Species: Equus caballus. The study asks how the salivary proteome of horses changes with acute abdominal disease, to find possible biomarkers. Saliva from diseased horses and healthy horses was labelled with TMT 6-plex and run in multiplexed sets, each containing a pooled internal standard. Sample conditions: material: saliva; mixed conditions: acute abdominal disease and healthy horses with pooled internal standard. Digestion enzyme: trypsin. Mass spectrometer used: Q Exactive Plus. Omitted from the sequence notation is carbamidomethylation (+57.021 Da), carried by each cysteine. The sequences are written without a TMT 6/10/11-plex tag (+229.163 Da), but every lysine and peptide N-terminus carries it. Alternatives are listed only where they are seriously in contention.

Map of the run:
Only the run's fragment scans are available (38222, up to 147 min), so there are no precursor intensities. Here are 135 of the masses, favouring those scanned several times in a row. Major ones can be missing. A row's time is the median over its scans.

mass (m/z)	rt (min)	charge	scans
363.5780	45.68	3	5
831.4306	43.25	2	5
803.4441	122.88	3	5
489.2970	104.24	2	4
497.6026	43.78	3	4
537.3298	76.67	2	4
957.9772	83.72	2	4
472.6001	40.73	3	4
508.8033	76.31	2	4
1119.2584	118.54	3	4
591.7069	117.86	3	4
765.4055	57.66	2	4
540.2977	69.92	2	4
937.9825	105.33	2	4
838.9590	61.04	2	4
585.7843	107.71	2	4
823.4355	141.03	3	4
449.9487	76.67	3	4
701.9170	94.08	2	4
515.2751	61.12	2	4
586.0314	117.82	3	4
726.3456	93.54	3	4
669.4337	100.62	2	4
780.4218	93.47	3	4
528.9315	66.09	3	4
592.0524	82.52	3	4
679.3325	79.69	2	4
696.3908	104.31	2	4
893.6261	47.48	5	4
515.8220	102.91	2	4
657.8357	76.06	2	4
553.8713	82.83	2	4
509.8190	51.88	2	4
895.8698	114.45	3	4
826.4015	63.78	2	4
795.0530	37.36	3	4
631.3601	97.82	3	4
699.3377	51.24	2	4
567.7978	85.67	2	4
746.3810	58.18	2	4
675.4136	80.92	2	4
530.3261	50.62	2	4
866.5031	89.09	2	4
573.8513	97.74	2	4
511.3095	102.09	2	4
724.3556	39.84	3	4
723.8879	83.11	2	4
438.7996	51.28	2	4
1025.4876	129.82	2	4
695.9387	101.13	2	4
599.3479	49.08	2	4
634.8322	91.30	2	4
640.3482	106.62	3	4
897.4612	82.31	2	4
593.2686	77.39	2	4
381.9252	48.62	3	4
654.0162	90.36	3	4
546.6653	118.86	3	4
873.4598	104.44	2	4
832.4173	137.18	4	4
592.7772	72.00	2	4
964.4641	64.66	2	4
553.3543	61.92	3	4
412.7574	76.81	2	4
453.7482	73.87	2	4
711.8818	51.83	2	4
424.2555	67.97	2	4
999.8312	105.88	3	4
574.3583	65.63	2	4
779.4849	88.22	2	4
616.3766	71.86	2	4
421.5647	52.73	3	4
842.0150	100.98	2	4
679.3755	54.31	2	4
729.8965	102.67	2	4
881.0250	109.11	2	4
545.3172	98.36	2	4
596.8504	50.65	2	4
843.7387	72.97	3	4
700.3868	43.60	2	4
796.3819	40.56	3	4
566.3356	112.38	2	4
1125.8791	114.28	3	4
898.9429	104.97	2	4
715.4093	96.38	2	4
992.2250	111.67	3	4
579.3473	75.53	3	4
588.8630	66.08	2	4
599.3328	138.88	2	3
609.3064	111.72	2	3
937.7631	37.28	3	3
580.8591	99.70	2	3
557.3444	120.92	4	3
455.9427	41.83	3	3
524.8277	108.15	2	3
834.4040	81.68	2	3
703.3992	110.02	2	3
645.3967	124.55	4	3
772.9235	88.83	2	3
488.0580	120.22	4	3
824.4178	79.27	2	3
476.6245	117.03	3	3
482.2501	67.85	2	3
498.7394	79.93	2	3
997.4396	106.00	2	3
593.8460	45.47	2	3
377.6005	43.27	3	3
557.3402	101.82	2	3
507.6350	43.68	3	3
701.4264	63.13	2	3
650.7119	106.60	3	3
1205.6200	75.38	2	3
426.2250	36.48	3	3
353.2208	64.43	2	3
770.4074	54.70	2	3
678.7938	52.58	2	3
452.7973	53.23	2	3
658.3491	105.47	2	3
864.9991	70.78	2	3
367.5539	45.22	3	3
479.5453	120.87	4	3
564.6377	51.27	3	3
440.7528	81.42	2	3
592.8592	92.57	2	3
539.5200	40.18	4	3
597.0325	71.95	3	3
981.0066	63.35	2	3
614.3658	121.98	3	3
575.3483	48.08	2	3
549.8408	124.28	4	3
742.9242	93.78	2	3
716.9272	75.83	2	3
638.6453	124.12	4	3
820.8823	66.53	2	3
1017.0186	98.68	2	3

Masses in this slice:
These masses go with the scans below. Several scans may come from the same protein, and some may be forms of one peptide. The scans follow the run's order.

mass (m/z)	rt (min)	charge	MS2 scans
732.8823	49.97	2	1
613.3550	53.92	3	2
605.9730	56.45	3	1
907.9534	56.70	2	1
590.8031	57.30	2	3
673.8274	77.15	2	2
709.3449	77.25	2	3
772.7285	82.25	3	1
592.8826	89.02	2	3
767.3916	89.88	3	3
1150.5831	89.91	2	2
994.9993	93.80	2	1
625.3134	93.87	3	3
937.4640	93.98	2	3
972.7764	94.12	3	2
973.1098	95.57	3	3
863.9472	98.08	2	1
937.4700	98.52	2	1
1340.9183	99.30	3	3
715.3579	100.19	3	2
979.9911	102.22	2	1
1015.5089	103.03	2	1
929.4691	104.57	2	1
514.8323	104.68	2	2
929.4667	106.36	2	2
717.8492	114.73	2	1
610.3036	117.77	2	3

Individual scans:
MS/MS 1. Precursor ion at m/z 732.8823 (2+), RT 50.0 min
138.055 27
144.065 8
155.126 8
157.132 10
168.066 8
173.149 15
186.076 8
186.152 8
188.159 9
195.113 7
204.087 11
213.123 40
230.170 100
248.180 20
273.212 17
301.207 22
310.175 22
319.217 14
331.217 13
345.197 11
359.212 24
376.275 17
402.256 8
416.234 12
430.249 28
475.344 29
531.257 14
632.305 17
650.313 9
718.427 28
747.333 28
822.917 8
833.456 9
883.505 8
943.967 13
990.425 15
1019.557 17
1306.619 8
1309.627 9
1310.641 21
ID: EGDCPVGSGK with an M+1 precursor
Posterior probability: 0.50
Also possible: none close
What each peak is:
138.055 27 none
144.065 8 none
155.126 8 none
157.132 10 none
168.066 8 none
173.149 15 none
186.076 8 none
186.152 8 none
188.159 9 none
195.113 7 none
204.087 11 none
213.123 40 none
230.170 100 tag ion
248.180 20 none
273.212 17 none
301.207 22 none
310.175 22 none
319.217 14 none
331.217 13 a1
345.197 11 none
359.212 24 b1
376.275 17 y1
402.256 8 none
416.234 12 b2
430.249 28 none
475.344 29 none
531.257 14 b3
632.305 17 none
650.313 9 none
718.427 28 none
747.333 28 none
822.917 8 none
833.456 9 none
883.505 8 none
943.967 13 none
990.425 15 none
1019.557 17 none
1306.619 8 none
1309.627 9 none
1310.641 21 none

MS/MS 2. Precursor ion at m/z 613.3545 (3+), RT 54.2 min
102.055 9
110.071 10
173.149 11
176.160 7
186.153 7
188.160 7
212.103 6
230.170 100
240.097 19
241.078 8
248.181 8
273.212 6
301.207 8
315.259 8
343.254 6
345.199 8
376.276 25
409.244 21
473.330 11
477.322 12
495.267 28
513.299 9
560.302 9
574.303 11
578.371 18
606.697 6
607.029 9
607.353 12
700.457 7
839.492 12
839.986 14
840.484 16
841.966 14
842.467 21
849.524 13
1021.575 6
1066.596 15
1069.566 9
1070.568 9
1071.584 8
ID: DKDGDGTITTK
Posterior probability: 0.99
Also possible: none close
What each peak is:
102.055 9 none
110.071 10 none
173.149 11 none
176.160 7 none
186.153 7 none
188.160 7 none
212.103 6 none
230.170 100 tag ion
240.097 19 none
241.078 8 none
248.181 8 none
273.212 6 none
301.207 8 none
315.259 8 none
343.254 6 none
345.199 8 b1
376.276 25 y1
409.244 21 b3(2+)
473.330 11 none
477.322 12 y2
495.267 28 b5(2+)
513.299 9 none
560.302 9 none
574.303 11 b7(2+)
578.371 18 y3
606.697 6 none
607.029 9 none
607.353 12 prec-H2O(3+)
700.457 7 none
839.492 12 none
839.986 14 none
840.484 16 none
841.966 14 none
842.467 21 none
849.524 13 y6
1021.575 6 y8
1066.596 15 none
1069.566 9 none
1070.568 9 none
1071.584 8 none

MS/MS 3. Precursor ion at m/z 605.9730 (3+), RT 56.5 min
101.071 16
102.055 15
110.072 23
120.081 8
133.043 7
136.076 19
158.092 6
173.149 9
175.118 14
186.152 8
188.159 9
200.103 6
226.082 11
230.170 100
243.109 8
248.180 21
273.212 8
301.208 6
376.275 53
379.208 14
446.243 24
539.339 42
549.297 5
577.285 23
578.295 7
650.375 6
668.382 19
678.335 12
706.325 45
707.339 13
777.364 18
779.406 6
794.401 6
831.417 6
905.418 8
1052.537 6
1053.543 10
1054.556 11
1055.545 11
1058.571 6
ID: SEMEAQNQEYK with an M+1 precursor
Posterior probability: 0.99
Also possible: none close
What each peak is:
101.071 16 imm Q
102.055 15 imm E
110.072 23 none
120.081 8 none
133.043 7 none
136.076 19 imm Y
158.092 6 none
173.149 9 none
175.118 14 none
186.152 8 none
188.159 9 none
200.103 6 int AQ
226.082 11 none
230.170 100 tag ion
243.109 8 int QN
248.180 21 none
273.212 8 none
301.208 6 none
376.275 53 y1
379.208 14 none
446.243 24 b2
539.339 42 y2
549.297 5 none
577.285 23 b3
578.295 7 none
650.375 6 y3-H2O
668.382 19 y3
678.335 12 a4
706.325 45 b4
707.339 13 none
777.364 18 b5
779.406 6 y4-NH3
794.401 6 none
831.417 6 none
905.418 8 b6
1052.537 6 none
1053.543 10 none
1054.556 11 none
1055.545 11 none
1058.571 6 none

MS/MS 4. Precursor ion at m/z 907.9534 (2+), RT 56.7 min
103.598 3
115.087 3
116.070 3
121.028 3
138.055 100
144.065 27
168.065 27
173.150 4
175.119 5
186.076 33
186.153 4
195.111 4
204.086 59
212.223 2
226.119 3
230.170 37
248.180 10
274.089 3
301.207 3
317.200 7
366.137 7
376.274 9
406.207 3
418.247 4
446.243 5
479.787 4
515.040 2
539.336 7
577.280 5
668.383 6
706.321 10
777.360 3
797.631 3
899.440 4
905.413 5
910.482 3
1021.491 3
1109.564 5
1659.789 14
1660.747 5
ID: SEMEAQNQEYK
Posterior probability: 0.99
Also possible: none close
What each peak is:
103.598 3 none
115.087 3 none
116.070 3 none
121.028 3 none
138.055 100 none
144.065 27 none
168.065 27 none
173.150 4 none
175.119 5 none
186.076 33 none
186.153 4 none
195.111 4 none
204.086 59 none
212.223 2 none
226.119 3 none
230.170 37 tag ion
248.180 10 none
274.089 3 none
301.207 3 none
317.200 7 b1
366.137 7 none
376.274 9 y1
406.207 3 none
418.247 4 a2
446.243 5 b2
479.787 4 none
515.040 2 none
539.336 7 y2
577.280 5 b3
668.383 6 y3
706.321 10 b4
777.360 3 b5
797.631 3 none
899.440 4 prec-NH3(2+)
905.413 5 b6
910.482 3 y5
1021.491 3 y6-NH3
1109.564 5 y7
1659.789 14 none
1660.747 5 none

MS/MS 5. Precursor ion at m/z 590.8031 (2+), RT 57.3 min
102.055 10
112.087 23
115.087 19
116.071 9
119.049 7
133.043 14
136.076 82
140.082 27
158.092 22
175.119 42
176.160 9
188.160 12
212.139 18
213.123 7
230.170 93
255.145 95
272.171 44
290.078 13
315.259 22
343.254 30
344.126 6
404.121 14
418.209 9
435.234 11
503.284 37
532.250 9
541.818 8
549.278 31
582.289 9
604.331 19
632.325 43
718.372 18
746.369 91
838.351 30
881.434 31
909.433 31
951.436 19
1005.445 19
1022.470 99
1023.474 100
ID: LCENYPR
Posterior probability: 0.99
Also possible: none close
What each peak is:
102.055 10 imm E
112.087 23 imm R-NH3
115.087 19 none
116.071 9 none
119.049 7 none
133.043 14 imm C(cam)
136.076 82 imm Y
140.082 27 none
158.092 22 y1-NH3
175.119 42 y1
176.160 9 none
188.160 12 none
212.139 18 none
213.123 7 none
230.170 93 tag ion
255.145 95 y2-NH3
272.171 44 y2
290.078 13 int CE
315.259 22 a1
343.254 30 b1
344.126 6 none
404.121 14 int CEN
418.209 9 y3-NH3
435.234 11 y3
503.284 37 b2
532.250 9 y4-NH3
541.818 8 none
549.278 31 y4
582.289 9 prec-NH3(2+)
604.331 19 a3
632.325 43 b3
718.372 18 a4
746.369 91 b4
838.351 30 y6
881.434 31 a5
909.433 31 b5
951.436 19 none
1005.445 19 none
1022.470 99 none
1023.474 100 none

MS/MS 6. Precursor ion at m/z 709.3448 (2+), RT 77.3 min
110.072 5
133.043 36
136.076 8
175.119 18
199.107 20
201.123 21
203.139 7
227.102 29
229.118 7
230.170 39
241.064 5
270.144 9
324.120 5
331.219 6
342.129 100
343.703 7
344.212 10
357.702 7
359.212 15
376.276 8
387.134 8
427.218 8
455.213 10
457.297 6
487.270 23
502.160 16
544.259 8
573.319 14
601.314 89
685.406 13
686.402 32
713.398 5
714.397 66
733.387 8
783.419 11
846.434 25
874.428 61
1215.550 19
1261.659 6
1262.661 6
ID: EQNICPEDLA
Posterior probability: 0.99
Also possible: none close
What each peak is:
110.072 5 none
133.043 36 imm C(cam)
136.076 8 none
175.119 18 none
199.107 20 none
201.123 21 none
203.139 7 y2
227.102 29 none
229.118 7 none
230.170 39 tag ion
241.064 5 none
270.144 9 none
324.120 5 int PED-H2O
331.219 6 a1
342.129 100 int PED
343.703 7 none
344.212 10 none
357.702 7 none
359.212 15 b1
376.276 8 none
387.134 8 int CPE
427.218 8 none
455.213 10 int PEDL
457.297 6 none
487.270 23 b2
502.160 16 int CPED
544.259 8 y5
573.319 14 a3
601.314 89 b3
685.406 13 none
686.402 32 a4
713.398 5 none
714.397 66 b4
733.387 8 none
783.419 11 none
846.434 25 a5
874.428 61 b5
1215.550 19 b8
1261.659 6 none
1262.661 6 none

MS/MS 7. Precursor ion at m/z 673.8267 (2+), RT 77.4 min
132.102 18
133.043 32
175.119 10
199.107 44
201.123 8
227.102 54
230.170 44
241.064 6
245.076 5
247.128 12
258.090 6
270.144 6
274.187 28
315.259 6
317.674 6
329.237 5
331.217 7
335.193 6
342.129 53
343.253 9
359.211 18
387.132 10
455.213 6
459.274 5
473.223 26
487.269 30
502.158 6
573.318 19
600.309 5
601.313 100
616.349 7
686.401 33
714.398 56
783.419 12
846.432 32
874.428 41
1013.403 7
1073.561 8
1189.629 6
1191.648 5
Compared with scan 6, the neutral mass is about 71.04 Da lighter. Recurring here: scan 6's b1, b2, b3, b4 and b5. Moved by the same mass: that scan's y2 to 132.102 (y1 here), y5 to 473.223 (y4 here).
ID: EQNICPEDL
Posterior probability: 0.99
Also possible: none close
What each peak is:
132.102 18 y1
133.043 32 imm C(cam)
175.119 10 none
199.107 44 int PE-CO
201.123 8 none
227.102 54 int PE
230.170 44 tag ion
241.064 6 none
245.076 5 int ED
247.128 12 y2
258.090 6 int CP
270.144 6 none
274.187 28 none
315.259 6 none
317.674 6 none
329.237 5 none
331.217 7 a1
335.193 6 none
342.129 53 int PED
343.253 9 none
359.211 18 b1
387.132 10 int CPE
455.213 6 y4-H2O
459.274 5 a2
473.223 26 y4
487.269 30 b2
502.158 6 int CPED
573.318 19 a3
600.309 5 none
601.313 100 b3
616.349 7 none
686.401 33 a4
714.398 56 b4
783.419 12 none
846.432 32 a5
874.428 41 b5
1013.403 7 none
1073.561 8 none
1189.629 6 none
1191.648 5 none

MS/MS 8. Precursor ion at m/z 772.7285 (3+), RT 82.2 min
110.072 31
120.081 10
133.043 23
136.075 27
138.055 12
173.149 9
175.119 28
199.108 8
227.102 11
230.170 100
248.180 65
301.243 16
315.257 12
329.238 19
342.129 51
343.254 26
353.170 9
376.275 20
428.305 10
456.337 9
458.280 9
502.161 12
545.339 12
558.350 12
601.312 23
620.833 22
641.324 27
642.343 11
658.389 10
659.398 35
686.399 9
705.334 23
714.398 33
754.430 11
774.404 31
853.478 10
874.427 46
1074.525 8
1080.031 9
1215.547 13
Compared with scan 6, the neutral mass is about 898.49 Da heavier. The peaks in common include that scan's b3, b4, b5 and b8.
ID: EQNICPEDLAVIPM(+15.99)TANR
Posterior probability: 0.90
Also possible: none close
What each peak is:
110.072 31 none
120.081 10 none
133.043 23 imm C(cam)
136.075 27 none
138.055 12 none
173.149 9 none
175.119 28 y1
199.108 8 none
227.102 11 none
230.170 100 tag ion
248.180 65 none
301.243 16 none
315.257 12 none
329.238 19 none
342.129 51 int PED
343.254 26 none
353.170 9 y6(2+)
376.275 20 none
428.305 10 none
456.337 9 none
458.280 9 none
502.161 12 int CPED
545.339 12 none
558.350 12 none
601.312 23 b3
620.833 22 none
641.324 27 none
642.343 11 none
658.389 10 none
659.398 35 none
686.399 9 a4
705.334 23 y6
714.398 33 b4
754.430 11 none
774.404 31 none
853.478 10 none
874.427 46 b5
1074.525 8 none
1080.031 9 none
1215.547 13 b8

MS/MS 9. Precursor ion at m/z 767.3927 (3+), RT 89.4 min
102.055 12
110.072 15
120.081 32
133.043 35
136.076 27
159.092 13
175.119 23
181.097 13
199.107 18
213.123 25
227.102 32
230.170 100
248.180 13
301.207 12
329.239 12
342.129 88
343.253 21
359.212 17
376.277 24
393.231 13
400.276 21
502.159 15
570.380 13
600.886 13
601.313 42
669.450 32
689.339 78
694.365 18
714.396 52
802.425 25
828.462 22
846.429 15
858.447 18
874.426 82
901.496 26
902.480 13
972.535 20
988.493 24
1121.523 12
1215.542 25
Compared with scan 8, the neutral mass is about 16.01 Da lighter. Shared peaks include that scan's b3, b4, b5, b8 and y1. Shifted by that mass: that scan's y6 to 689.339.
ID: EQNICPEDLAVIPMTANR
Posterior probability: 0.99
Also possible: none close
What each peak is:
102.055 12 imm E
110.072 15 none
120.081 32 none
133.043 35 imm C(cam)
136.076 27 none
159.092 13 none
175.119 23 y1
181.097 13 none
199.107 18 none
213.123 25 none
227.102 32 none
230.170 100 tag ion
248.180 13 none
301.207 12 none
329.239 12 none
342.129 88 int PED
343.253 21 none
359.212 17 b1
376.277 24 none
393.231 13 none
400.276 21 none
502.159 15 int CPED
570.380 13 none
600.886 13 none
601.313 42 b3
669.450 32 none
689.339 78 y6
694.365 18 none
714.396 52 b4
802.425 25 y7
828.462 22 none
846.429 15 a5
858.447 18 none
874.426 82 b5
901.496 26 y8
902.480 13 none
972.535 20 y9
988.493 24 none
1121.523 12 none
1215.542 25 b8

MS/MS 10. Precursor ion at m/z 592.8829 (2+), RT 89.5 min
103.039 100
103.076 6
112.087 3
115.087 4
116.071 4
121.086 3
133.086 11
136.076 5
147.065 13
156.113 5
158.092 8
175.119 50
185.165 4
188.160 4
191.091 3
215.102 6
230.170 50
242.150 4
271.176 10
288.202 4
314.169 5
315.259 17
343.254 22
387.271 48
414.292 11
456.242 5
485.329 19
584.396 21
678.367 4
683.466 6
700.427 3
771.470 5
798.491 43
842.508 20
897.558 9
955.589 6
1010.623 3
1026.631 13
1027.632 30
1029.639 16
ID: IAAVVDVIR
Posterior probability: 0.99
Also possible: none close
What each peak is:
103.039 100 none
103.076 6 none
112.087 3 imm R-NH3
115.087 4 none
116.071 4 none
121.086 3 none
133.086 11 none
136.076 5 none
147.065 13 none
156.113 5 none
158.092 8 y1-NH3
175.119 50 y1
185.165 4 none
188.160 4 none
191.091 3 none
215.102 6 int VD
230.170 50 tag ion
242.150 4 int AAV
271.176 10 y2-NH3
288.202 4 y2
314.169 5 int VVD
315.259 17 a1
343.254 22 b1
387.271 48 y3
414.292 11 b2
456.242 5 none
485.329 19 b3
584.396 21 b4
678.367 4 none
683.466 6 b5
700.427 3 y6
771.470 5 y7
798.491 43 b6
842.508 20 y8
897.558 9 b7
955.589 6 none
1010.623 3 none
1026.631 13 none
1027.632 30 none
1029.639 16 none

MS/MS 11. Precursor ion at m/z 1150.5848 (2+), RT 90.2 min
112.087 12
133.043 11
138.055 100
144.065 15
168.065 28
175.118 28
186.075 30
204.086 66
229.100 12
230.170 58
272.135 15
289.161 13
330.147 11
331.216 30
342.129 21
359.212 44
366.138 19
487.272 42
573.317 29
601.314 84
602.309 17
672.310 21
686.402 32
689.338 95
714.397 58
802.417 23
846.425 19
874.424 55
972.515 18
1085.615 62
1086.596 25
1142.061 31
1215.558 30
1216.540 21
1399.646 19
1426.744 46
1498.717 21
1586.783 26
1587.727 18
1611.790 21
The same neutral mass as scan 9, at another charge. The peaks in common include scan 9's b3, b4, b5, b8, y1, y6, y7 and y9.
ID: EQNICPEDLAVIPMTANR
Posterior probability: 0.99
Also possible: none close
What each peak is:
112.087 12 imm R-NH3
133.043 11 imm C(cam)
138.055 100 none
144.065 15 none
168.065 28 none
175.118 28 y1
186.075 30 none
204.086 66 none
229.100 12 int PM
230.170 58 tag ion
272.135 15 y2-NH3
289.161 13 y2
330.147 11 int PMT
331.216 30 a1
342.129 21 int PED
359.212 44 b1
366.138 19 none
487.272 42 b2
573.317 29 a3
601.314 84 b3
602.309 17 none
672.310 21 y6-NH3
686.402 32 a4
689.338 95 y6
714.397 58 b4
802.417 23 y7
846.425 19 none
874.424 55 b5
972.515 18 y9
1085.615 62 y10
1086.596 25 none
1142.061 31 prec-NH3(2+)
1215.558 30 b8
1216.540 21 none
1399.646 19 b10
1426.744 46 y13
1498.717 21 b11
1586.783 26 y14
1587.727 18 none
1611.790 21 none

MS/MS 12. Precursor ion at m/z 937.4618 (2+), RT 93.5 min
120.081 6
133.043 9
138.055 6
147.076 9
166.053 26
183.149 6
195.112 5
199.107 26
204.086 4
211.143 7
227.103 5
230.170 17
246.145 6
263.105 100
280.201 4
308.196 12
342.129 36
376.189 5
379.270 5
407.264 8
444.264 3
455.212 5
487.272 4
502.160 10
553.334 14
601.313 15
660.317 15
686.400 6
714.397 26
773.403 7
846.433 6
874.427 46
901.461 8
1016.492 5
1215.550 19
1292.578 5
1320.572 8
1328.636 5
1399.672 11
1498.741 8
Relative to scan 8, this peptide measures about 442.25 Da lighter. The peaks in common include scan 8's b3, b4, b5 and b8.
ID: EQNICPEDLAVIPM(+15.99)
Posterior probability: 0.98
Also possible: none close
What each peak is:
120.081 6 none
133.043 9 imm C(cam)
138.055 6 none
147.076 9 none
166.053 26 y1
183.149 6 int IP-CO
195.112 5 none
199.107 26 y2-CH4SO
204.086 4 none
211.143 7 int IP
227.103 5 int PE
230.170 17 tag ion
246.145 6 none
263.105 100 y2
280.201 4 none
308.196 12 none
342.129 36 int PED
376.189 5 y3
379.270 5 none
407.264 8 none
444.264 3 none
455.212 5 int PEDL
487.272 4 b2
502.160 10 int CPED
553.334 14 none
601.313 15 b3
660.317 15 none
686.400 6 a4
714.397 26 b4
773.403 7 none
846.433 6 a5
874.427 46 b5
901.461 8 none
1016.492 5 none
1215.550 19 b8
1292.578 5 none
1320.572 8 none
1328.636 5 b9
1399.672 11 b10
1498.741 8 b11

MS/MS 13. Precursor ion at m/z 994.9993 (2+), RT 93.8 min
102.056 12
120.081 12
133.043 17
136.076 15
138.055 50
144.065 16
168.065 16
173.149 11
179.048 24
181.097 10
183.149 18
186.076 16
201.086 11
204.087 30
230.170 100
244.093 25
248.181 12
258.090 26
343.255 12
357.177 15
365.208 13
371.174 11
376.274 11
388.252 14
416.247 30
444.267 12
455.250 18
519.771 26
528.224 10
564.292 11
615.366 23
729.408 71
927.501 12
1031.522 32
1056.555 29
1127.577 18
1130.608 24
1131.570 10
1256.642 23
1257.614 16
ID: SLGQNPTEAELQDMIN
Posterior probability: 0.70
Also possible: none close
What each peak is:
102.056 12 imm E
120.081 12 none
133.043 17 none
136.076 15 none
138.055 50 none
144.065 16 none
168.065 16 none
173.149 11 none
179.048 24 none
181.097 10 none
183.149 18 none
186.076 16 none
201.086 11 none
204.087 30 none
230.170 100 tag ion
244.093 25 none
248.181 12 none
258.090 26 none
343.255 12 none
357.177 15 int LQD
365.208 13 none
371.174 11 none
376.274 11 none
388.252 14 none
416.247 30 none
444.267 12 none
455.250 18 none
519.771 26 none
528.224 10 none
564.292 11 none
615.366 23 b4
729.408 71 b5
927.501 12 b7
1031.522 32 none
1056.555 29 b8
1127.577 18 b9
1130.608 24 none
1131.570 10 none
1256.642 23 b10
1257.614 16 none

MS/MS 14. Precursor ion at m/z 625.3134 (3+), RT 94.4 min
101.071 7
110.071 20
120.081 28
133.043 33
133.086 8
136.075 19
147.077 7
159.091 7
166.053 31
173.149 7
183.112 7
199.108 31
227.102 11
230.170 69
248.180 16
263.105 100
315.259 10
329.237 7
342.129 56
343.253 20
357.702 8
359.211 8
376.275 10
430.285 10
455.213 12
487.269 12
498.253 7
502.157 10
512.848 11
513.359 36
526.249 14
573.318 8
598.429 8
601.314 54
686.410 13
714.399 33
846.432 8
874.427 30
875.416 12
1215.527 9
Same neutral mass as scan 12, in a different charge state. Shared peaks include scan 12's b2, b3, b4, b5, y1 and y2.
ID: EQNICPEDLAVIPM(+15.99)
Posterior probability: 0.98
Also possible: none close
What each peak is:
101.071 7 imm Q
110.071 20 none
120.081 28 none
133.043 33 imm C(cam)
133.086 8 none
136.075 19 none
147.077 7 none
159.091 7 none
166.053 31 y1
173.149 7 none
183.112 7 none
199.108 31 y2-CH4SO
227.102 11 none
230.170 69 tag ion
248.180 16 none
263.105 100 y2
315.259 10 none
329.237 7 none
342.129 56 int PED
343.253 20 none
357.702 8 none
359.211 8 b1
376.275 10 none
430.285 10 none
455.213 12 int PEDL
487.269 12 b2
498.253 7 none
502.157 10 int CPED
512.848 11 none
513.359 36 none
526.249 14 int PEDLA
573.318 8 a3
598.429 8 none
601.314 54 b3
686.410 13 none
714.399 33 b4
846.432 8 a5
874.427 30 b5
875.416 12 none
1215.527 9 none

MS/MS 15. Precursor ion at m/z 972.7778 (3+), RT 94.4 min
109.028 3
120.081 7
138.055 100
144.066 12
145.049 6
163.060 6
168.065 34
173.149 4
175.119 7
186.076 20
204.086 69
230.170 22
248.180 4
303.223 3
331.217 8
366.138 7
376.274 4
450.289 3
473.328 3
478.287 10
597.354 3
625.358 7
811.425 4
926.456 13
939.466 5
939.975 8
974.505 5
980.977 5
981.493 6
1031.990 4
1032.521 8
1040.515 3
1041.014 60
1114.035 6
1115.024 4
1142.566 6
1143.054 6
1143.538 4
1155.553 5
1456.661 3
ID: TFFWDFQTN(+1038.38)STVR
Posterior probability: 0.90
Also possible: none close
What each peak is:
109.028 3 none
120.081 7 imm F
138.055 100 HexNAc fragment
144.066 12 HexNAc fragment
145.049 6 none
163.060 6 none
168.065 34 HexNAc-2H2O
173.149 4 none
175.119 7 y1
186.076 20 HexNAc-H2O
204.086 69 HexNAc
230.170 22 tag ion
248.180 4 none
303.223 3 a1
331.217 8 b1
366.138 7 HexHexNAc
376.274 4 none
450.289 3 a2
473.328 3 none
478.287 10 b2
597.354 3 a3
625.358 7 b3
811.425 4 b4
926.456 13 b5
939.466 5 Y0(2+)
939.975 8 Y0(2+) isotope
974.505 5 none
980.977 5 none
981.493 6 none
1031.990 4 none
1032.521 8 none
1040.515 3 none
1041.014 60 Y1(2+)
1114.035 6 Y1+Fuc(2+)
1115.024 4 none
1142.566 6 Y2(2+)
1143.054 6 none
1143.538 4 none
1155.553 5 none
1456.661 3 none

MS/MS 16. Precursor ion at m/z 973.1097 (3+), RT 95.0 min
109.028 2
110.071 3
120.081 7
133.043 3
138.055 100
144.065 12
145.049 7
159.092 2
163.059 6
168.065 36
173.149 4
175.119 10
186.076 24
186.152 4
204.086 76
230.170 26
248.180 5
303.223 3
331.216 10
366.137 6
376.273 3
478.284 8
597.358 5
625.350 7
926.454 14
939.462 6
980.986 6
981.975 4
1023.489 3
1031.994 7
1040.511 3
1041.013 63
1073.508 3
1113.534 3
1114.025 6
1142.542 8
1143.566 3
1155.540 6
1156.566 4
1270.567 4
ID: TFFWDFQTNSTVR carrying about 1038 Da of N-glycan of unsettled composition, taking the precursor as the M+1 isotope peak
Posterior probability: 0.90
Also possible: none close
What each peak is:
109.028 2 none
110.071 3 none
120.081 7 imm F
133.043 3 none
138.055 100 HexNAc fragment
144.065 12 HexNAc fragment
145.049 7 none
159.092 2 imm W
163.059 6 none
168.065 36 HexNAc-2H2O
173.149 4 none
175.119 10 y1
186.076 24 HexNAc-H2O
186.152 4 none
204.086 76 HexNAc
230.170 26 tag ion
248.180 5 none
303.223 3 a1
331.216 10 b1
366.137 6 HexHexNAc
376.273 3 none
478.284 8 b2
597.358 5 a3
625.350 7 b3
926.454 14 b5
939.462 6 Y0(2+)
980.986 6 none
981.975 4 none
1023.489 3 none
1031.994 7 none
1040.511 3 none
1041.013 63 Y1(2+)
1073.508 3 none
1113.534 3 none
1114.025 6 Y1+Fuc(2+)
1142.542 8 Y2(2+)
1143.566 3 none
1155.540 6 none
1156.566 4 none
1270.567 4 none

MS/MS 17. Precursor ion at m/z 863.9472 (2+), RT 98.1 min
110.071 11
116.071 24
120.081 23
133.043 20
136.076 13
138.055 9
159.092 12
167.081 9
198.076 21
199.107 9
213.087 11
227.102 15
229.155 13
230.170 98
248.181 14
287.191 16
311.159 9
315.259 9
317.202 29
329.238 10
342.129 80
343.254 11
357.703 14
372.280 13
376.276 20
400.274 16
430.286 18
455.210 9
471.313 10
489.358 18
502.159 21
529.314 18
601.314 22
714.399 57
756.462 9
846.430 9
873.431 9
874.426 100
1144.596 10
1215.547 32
Relative to scan 6, the neutral mass is about 309.20 Da heavier. Recurring here: scan 6's b3, b4, b5 and b8.
ID: EQNICPEDLAVIP
Posterior probability: 0.99
Also possible: none close
What each peak is:
110.071 11 none
116.071 24 y1
120.081 23 none
133.043 20 imm C(cam)
136.076 13 none
138.055 9 none
159.092 12 none
167.081 9 none
198.076 21 none
199.107 9 none
213.087 11 none
227.102 15 none
229.155 13 y2
230.170 98 tag ion
248.181 14 none
287.191 16 none
311.159 9 none
315.259 9 none
317.202 29 none
329.238 10 none
342.129 80 int PED
343.254 11 none
357.703 14 none
372.280 13 none
376.276 20 none
400.274 16 none
430.286 18 none
455.210 9 int PEDL
471.313 10 none
489.358 18 none
502.159 21 int CPED
529.314 18 none
601.314 22 b3
714.399 57 b4
756.462 9 none
846.430 9 a5
873.431 9 none
874.426 100 b5
1144.596 10 none
1215.547 32 b8

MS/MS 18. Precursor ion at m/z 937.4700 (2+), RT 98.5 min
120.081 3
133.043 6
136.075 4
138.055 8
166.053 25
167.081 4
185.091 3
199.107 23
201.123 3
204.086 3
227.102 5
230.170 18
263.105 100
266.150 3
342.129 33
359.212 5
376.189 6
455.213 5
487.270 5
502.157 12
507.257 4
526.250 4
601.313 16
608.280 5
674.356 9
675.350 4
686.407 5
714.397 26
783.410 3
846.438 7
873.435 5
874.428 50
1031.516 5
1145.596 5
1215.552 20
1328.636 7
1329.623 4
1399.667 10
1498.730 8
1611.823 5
Same neutral mass as scan 14, in a different charge state, but 4 min later. Recurring here: that scan's b1, b2, b3, b4, b5, y1 and y2.
ID: EQNICPEDLAVIPM(+15.99)
Posterior probability: 0.98
Also possible: none close
What each peak is:
120.081 3 none
133.043 6 imm C(cam)
136.075 4 none
138.055 8 none
166.053 25 y1
167.081 4 none
185.091 3 none
199.107 23 y2-CH4SO
201.123 3 none
204.086 3 none
227.102 5 int PE
230.170 18 tag ion
263.105 100 y2
266.150 3 none
342.129 33 int PED
359.212 5 b1
376.189 6 y3
455.213 5 int PEDL
487.270 5 b2
502.157 12 int CPED
507.257 4 none
526.250 4 int PEDLA
601.313 16 b3
608.280 5 none
674.356 9 none
675.350 4 none
686.407 5 none
714.397 26 b4
783.410 3 none
846.438 7 a5
873.435 5 none
874.428 50 b5
1031.516 5 none
1145.596 5 none
1215.552 20 b8
1328.636 7 b9
1329.623 4 none
1399.667 10 b10
1498.730 8 b11
1611.823 5 b12

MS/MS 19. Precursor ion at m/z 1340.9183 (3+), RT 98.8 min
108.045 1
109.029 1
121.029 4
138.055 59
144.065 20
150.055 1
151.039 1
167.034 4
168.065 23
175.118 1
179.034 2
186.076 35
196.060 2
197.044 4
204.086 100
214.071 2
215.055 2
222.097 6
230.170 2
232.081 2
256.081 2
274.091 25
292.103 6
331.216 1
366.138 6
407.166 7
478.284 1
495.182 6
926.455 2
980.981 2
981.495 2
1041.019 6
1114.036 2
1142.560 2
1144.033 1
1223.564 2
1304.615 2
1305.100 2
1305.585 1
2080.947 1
ID: TFFWDFQTN(+2141.79)STVR with an M+1 precursor
Posterior probability: 0.90
Also possible: none close
What each peak is:
108.045 1 none
109.029 1 none
121.029 4 none
138.055 59 HexNAc fragment
144.065 20 HexNAc fragment
150.055 1 none
151.039 1 none
167.034 4 none
168.065 23 HexNAc-2H2O
175.118 1 y1
179.034 2 none
186.076 35 HexNAc-H2O
196.060 2 none
197.044 4 none
204.086 100 HexNAc
214.071 2 none
215.055 2 none
222.097 6 none
230.170 2 tag ion
232.081 2 none
256.081 2 none
274.091 25 NeuAc-H2O
292.103 6 NeuAc
331.216 1 b1
366.138 6 HexHexNAc
407.166 7 none
478.284 1 b2
495.182 6 none
926.455 2 b5
980.981 2 none
981.495 2 none
1041.019 6 Y1(2+)
1114.036 2 Y1+Fuc(2+)
1142.560 2 Y2(2+)
1144.033 1 none
1223.564 2 Y3(2+)
1304.615 2 Y4(2+)
1305.100 2 none
1305.585 1 none
2080.947 1 none

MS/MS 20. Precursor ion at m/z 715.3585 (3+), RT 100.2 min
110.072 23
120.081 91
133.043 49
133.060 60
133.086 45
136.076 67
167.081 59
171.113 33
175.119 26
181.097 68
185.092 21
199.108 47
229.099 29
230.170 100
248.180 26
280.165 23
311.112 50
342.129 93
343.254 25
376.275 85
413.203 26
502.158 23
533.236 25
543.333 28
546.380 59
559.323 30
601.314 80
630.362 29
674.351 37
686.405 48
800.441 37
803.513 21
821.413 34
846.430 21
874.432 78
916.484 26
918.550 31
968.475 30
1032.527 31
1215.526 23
Against scan 11, the neutral mass is about 156.10 Da lighter. The peaks in common include that scan's b3 and b5. Moved by the same mass: scan 11's y2 to 133.060 (y1 here), y6 to 533.236 (y5 here).
ID: EQNICPEDLAVIPMTAN
Posterior probability: 0.55
Also possible: none close
What each peak is:
110.072 23 none
120.081 91 none
133.043 49 imm C(cam)
133.060 60 y1
133.086 45 none
136.076 67 none
167.081 59 none
171.113 33 none
175.119 26 none
181.097 68 none
185.092 21 none
199.108 47 none
229.099 29 none
230.170 100 tag ion
248.180 26 none
280.165 23 none
311.112 50 none
342.129 93 none
343.254 25 none
376.275 85 none
413.203 26 none
502.158 23 none
533.236 25 y5
543.333 28 none
546.380 59 none
559.323 30 none
601.314 80 b3
630.362 29 none
674.351 37 none
686.405 48 none
800.441 37 none
803.513 21 none
821.413 34 none
846.430 21 a5
874.432 78 b5
916.484 26 none
918.550 31 none
968.475 30 none
1032.527 31 none
1215.526 23 none

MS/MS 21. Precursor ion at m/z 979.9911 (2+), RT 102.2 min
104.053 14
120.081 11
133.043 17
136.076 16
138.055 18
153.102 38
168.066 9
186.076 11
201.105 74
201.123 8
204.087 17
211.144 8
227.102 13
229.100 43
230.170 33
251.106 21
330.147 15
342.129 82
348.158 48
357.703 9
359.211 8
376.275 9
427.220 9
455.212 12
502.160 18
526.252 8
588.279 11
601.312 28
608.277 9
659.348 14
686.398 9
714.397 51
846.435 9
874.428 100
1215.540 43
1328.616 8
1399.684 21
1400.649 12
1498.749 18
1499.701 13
Relative to scan 17, the neutral mass is about 232.09 Da heavier. Shared peaks include that scan's b3, b4, b5 and b8. Moved by the same mass: scan 17's y1 to 348.158 (y3 here).
ID: EQNICPEDLAVIPMT
Posterior probability: 0.99
Also possible: none close
What each peak is:
104.053 14 imm M
120.081 11 none
133.043 17 imm C(cam)
136.076 16 none
138.055 18 none
153.102 38 none
168.066 9 none
186.076 11 none
201.105 74 int PM-CO
201.123 8 none
204.087 17 none
211.144 8 int IP
227.102 13 int PE
229.100 43 int PM
230.170 33 tag ion
251.106 21 y2
330.147 15 y3-H2O
342.129 82 int PED
348.158 48 y3
357.703 9 none
359.211 8 b1
376.275 9 none
427.220 9 none
455.212 12 int PEDL
502.160 18 int CPED
526.252 8 int PEDLA
588.279 11 none
601.312 28 b3
608.277 9 none
659.348 14 none
686.398 9 a4
714.397 51 b4
846.435 9 a5
874.428 100 b5
1215.540 43 b8
1328.616 8 b9
1399.684 21 b10
1400.649 12 none
1498.749 18 b11
1499.701 13 none

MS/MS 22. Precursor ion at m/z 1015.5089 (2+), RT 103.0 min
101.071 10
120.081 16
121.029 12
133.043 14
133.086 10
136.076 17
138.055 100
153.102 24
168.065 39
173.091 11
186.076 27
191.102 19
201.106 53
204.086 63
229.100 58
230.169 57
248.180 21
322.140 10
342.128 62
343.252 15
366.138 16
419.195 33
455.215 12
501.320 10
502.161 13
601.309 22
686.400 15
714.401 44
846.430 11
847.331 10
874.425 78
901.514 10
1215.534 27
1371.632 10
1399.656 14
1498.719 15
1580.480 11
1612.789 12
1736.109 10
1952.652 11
Against scan 21, this peptide measures about 71.04 Da heavier. Recurring here: scan 21's b3, b4, b5, b8, b10 and b11. Moved by the same mass: that scan's y2 to 322.140 (y3 here), y3 to 419.195 (y4 here).
ID: EQNICPEDLAVIPMTA
Posterior probability: 0.99
Also possible: none close
What each peak is:
101.071 10 imm Q
120.081 16 none
121.029 12 none
133.043 14 imm C(cam)
133.086 10 none
136.076 17 none
138.055 100 none
153.102 24 none
168.065 39 none
173.091 11 y2-H2O
186.076 27 none
191.102 19 y2
201.106 53 none
204.086 63 none
229.100 58 none
230.169 57 tag ion
248.180 21 none
322.140 10 y3
342.128 62 int PED
343.252 15 none
366.138 16 none
419.195 33 y4
455.215 12 none
501.320 10 none
502.161 13 none
601.309 22 b3
686.400 15 a4
714.401 44 b4
846.430 11 a5
847.331 10 none
874.425 78 b5
901.514 10 none
1215.534 27 b8
1371.632 10 none
1399.656 14 b10
1498.719 15 b11
1580.480 11 none
1612.789 12 none
1736.109 10 none
1952.652 11 none

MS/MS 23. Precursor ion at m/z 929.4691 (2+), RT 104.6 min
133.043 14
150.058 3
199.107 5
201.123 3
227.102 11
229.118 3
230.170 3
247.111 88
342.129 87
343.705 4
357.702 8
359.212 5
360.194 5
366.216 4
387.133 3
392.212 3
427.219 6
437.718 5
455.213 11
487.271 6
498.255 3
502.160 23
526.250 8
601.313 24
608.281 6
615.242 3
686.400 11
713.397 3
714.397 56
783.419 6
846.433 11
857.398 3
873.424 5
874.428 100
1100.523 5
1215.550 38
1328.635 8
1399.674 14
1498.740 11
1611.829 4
Relative to scan 12, this peptide measures about 15.99 Da lighter. Recurring here: scan 12's b2, b3, b4, b5, b8, b9, b10 and b11. Moved by the same mass: that scan's y3 to 360.194.
ID: EQNICPEDLAVIPM
Posterior probability: 0.99
Also possible: none close
What each peak is:
133.043 14 imm C(cam)
150.058 3 y1
199.107 5 int PE-CO
201.123 3 int DL-CO
227.102 11 int PE
229.118 3 int DL
230.170 3 tag ion
247.111 88 y2
342.129 87 int PED
343.705 4 none
357.702 8 none
359.212 5 b1
360.194 5 y3
366.216 4 none
387.133 3 int CPE
392.212 3 none
427.219 6 none
437.718 5 none
455.213 11 int PEDL
487.271 6 b2
498.255 3 none
502.160 23 int CPED
526.250 8 int PEDLA
601.313 24 b3
608.281 6 none
615.242 3 none
686.400 11 a4
713.397 3 none
714.397 56 b4
783.419 6 none
846.433 11 a5
857.398 3 b5-NH3
873.424 5 none
874.428 100 b5
1100.523 5 b7
1215.550 38 b8
1328.635 8 b9
1399.674 14 b10
1498.740 11 b11
1611.829 4 b12

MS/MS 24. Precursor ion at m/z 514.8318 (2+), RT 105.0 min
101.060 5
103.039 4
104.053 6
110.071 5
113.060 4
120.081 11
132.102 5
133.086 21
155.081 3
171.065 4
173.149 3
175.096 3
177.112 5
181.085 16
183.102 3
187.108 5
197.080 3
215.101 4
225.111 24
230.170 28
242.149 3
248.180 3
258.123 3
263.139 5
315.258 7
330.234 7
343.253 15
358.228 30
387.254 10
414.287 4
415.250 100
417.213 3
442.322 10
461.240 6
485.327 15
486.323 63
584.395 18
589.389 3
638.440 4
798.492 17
Relative to scan 10, this peptide measures about 156.10 Da lighter. Recurring here: scan 10's b1, b2, b3, b4 and b6. Shifted by that mass: scan 10's y2 to 132.102 (y1 here).
ID: IAAVVDVI
Posterior probability: 0.99
Also possible: none close
What each peak is:
101.060 5 none
103.039 4 none
104.053 6 none
110.071 5 none
113.060 4 none
120.081 11 none
132.102 5 y1
133.086 21 none
155.081 3 none
171.065 4 none
173.149 3 none
175.096 3 none
177.112 5 none
181.085 16 none
183.102 3 none
187.108 5 none
197.080 3 none
215.101 4 none
225.111 24 none
230.170 28 tag ion
242.149 3 none
248.180 3 none
258.123 3 none
263.139 5 none
315.258 7 a1
330.234 7 none
343.253 15 b1
358.228 30 none
387.254 10 none
414.287 4 b2
415.250 100 none
417.213 3 none
442.322 10 none
461.240 6 none
485.327 15 b3
486.323 63 none
584.395 18 b4
589.389 3 none
638.440 4 none
798.492 17 b6

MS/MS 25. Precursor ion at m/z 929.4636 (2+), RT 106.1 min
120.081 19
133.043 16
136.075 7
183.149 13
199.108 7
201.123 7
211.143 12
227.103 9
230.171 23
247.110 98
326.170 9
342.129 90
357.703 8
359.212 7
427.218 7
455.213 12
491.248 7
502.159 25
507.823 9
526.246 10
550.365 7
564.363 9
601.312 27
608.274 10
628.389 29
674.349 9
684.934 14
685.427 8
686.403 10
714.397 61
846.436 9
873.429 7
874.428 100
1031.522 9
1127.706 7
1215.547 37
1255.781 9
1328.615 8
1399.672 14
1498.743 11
Same precursor as scan 23, but 2 min later. The peaks in common include that scan's b1, b3, b4, b5, b8, b10, b11 and y2.
ID: EQNICPEDLAVIPM
Posterior probability: 0.90
Also possible: none close
What each peak is:
120.081 19 none
133.043 16 imm C(cam)
136.075 7 none
183.149 13 int IP-CO
199.108 7 int PE-CO
201.123 7 none
211.143 12 int IP
227.103 9 int PE
230.171 23 tag ion
247.110 98 y2
326.170 9 none
342.129 90 int PED
357.703 8 none
359.212 7 b1
427.218 7 none
455.213 12 int PEDL
491.248 7 none
502.159 25 int CPED
507.823 9 none
526.246 10 int PEDLA
550.365 7 none
564.363 9 none
601.312 27 b3
608.274 10 none
628.389 29 none
674.349 9 none
684.934 14 none
685.427 8 none
686.403 10 a4
714.397 61 b4
846.436 9 a5
873.429 7 none
874.428 100 b5
1031.522 9 none
1127.706 7 none
1215.547 37 b8
1255.781 9 none
1328.615 8 none
1399.672 14 b10
1498.743 11 b11

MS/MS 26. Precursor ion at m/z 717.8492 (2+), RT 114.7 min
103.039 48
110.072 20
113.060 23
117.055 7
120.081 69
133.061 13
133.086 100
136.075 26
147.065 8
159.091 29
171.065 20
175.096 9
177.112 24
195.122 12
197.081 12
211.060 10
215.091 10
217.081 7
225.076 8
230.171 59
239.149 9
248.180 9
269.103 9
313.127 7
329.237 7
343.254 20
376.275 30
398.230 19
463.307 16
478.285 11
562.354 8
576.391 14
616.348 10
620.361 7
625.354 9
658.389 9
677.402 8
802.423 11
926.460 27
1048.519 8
ID: TFFWDFQTN
Posterior probability: 0.55
Also possible: none close
What each peak is:
103.039 48 none
110.072 20 none
113.060 23 none
117.055 7 none
120.081 69 imm F
133.061 13 y1
133.086 100 none
136.075 26 none
147.065 8 none
159.091 29 imm W
171.065 20 none
175.096 9 none
177.112 24 none
195.122 12 none
197.081 12 none
211.060 10 none
215.091 10 none
217.081 7 y2-NH3
225.076 8 none
230.171 59 tag ion
239.149 9 none
248.180 9 none
269.103 9 none
313.127 7 none
329.237 7 none
343.254 20 none
376.275 30 none
398.230 19 none
463.307 16 none
478.285 11 b2
562.354 8 none
576.391 14 none
616.348 10 none
620.361 7 none
625.354 9 b3
658.389 9 none
677.402 8 none
802.423 11 none
926.460 27 b5
1048.519 8 none

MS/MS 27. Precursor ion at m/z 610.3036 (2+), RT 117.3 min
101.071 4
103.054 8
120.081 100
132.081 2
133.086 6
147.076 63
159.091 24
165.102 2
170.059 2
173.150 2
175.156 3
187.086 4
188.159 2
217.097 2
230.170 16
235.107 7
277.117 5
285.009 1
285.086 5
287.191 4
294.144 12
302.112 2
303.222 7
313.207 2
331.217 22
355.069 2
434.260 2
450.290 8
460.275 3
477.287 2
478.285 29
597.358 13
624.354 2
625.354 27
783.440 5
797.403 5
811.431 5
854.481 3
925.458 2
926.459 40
ID: TFFWDFQ
Posterior probability: 0.99
Also possible: none close
What each peak is:
101.071 4 imm Q
103.054 8 none
120.081 100 imm F
132.081 2 none
133.086 6 none
147.076 63 y1
159.091 24 imm W
165.102 2 none
170.059 2 none
173.150 2 none
175.156 3 none
187.086 4 none
188.159 2 none
217.097 2 none
230.170 16 tag ion
235.107 7 none
277.117 5 y2-NH3
285.009 1 none
285.086 5 none
287.191 4 none
294.144 12 y2
302.112 2 int WD
303.222 7 a1
313.207 2 none
331.217 22 b1
355.069 2 none
434.260 2 none
450.290 8 a2
460.275 3 b2-H2O
477.287 2 none
478.285 29 b2
597.358 13 a3
624.354 2 none
625.354 27 b3
783.440 5 a4
797.403 5 none
811.431 5 b4
854.481 3 none
925.458 2 none
926.459 40 b5

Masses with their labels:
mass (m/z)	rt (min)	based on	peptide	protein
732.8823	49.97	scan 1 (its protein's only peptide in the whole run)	EGDCPVGSGK with an M+1 precursor (uncertain)	KNG1, if the peptide is right (rests on one peptide)
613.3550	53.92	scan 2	DKDGDGTITTK	CALM1
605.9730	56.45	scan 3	SEMEAQNQEYK with an M+1 precursor	-
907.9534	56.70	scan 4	SEMEAQNQEYK	-
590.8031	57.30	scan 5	LCENYPR	PIP
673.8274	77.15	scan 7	EQNICPEDL	PIP
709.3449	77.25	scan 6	EQNICPEDLA	PIP
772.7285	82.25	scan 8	EQNICPEDLAVIPM(+15.99)TANR	PIP
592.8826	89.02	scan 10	IAAVVDVIR	PIP
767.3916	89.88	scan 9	EQNICPEDLAVIPMTANR	PIP
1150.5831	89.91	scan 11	EQNICPEDLAVIPMTANR	PIP
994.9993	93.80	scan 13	SLGQNPTEAELQDMIN (uncertain)	CALM1, if the peptide is right
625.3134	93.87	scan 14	EQNICPEDLAVIPM(+15.99)	PIP
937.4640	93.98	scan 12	EQNICPEDLAVIPM(+15.99)	PIP
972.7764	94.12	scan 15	TFFWDFQTN(+1038.38)STVR	PIP
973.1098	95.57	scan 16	TFFWDFQTNSTVR with an N-glycan of about 1038 Da, composition not settled, taking the precursor as the M+1 isotope peak	PIP
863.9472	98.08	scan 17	EQNICPEDLAVIP	PIP
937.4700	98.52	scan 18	EQNICPEDLAVIPM(+15.99)	PIP
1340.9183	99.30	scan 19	TFFWDFQTN(+2141.79)STVR with an M+1 precursor	PIP
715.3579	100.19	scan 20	EQNICPEDLAVIPMTAN (uncertain)	PIP, if the peptide is right
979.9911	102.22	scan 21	EQNICPEDLAVIPMT	PIP
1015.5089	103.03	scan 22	EQNICPEDLAVIPMTA	PIP
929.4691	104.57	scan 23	EQNICPEDLAVIPM	PIP
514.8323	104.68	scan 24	IAAVVDVI	PIP
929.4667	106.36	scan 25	EQNICPEDLAVIPM	PIP
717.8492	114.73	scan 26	TFFWDFQTN (uncertain)	PIP, if the peptide is right
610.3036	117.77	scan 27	TFFWDFQ	PIP

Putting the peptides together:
- Scans 5, 6, 7, 8, 9, 10, 11, 12, 14, 15, 16, 17, 18, 19, 21, 22, 23, 24, 25 and 27: 12 peptides of Prolactin-inducible protein homolog (PIP, F6V6R7). These scans cover residues 90-136 of its 146 residues. Scans 20 and 26 may belong here too.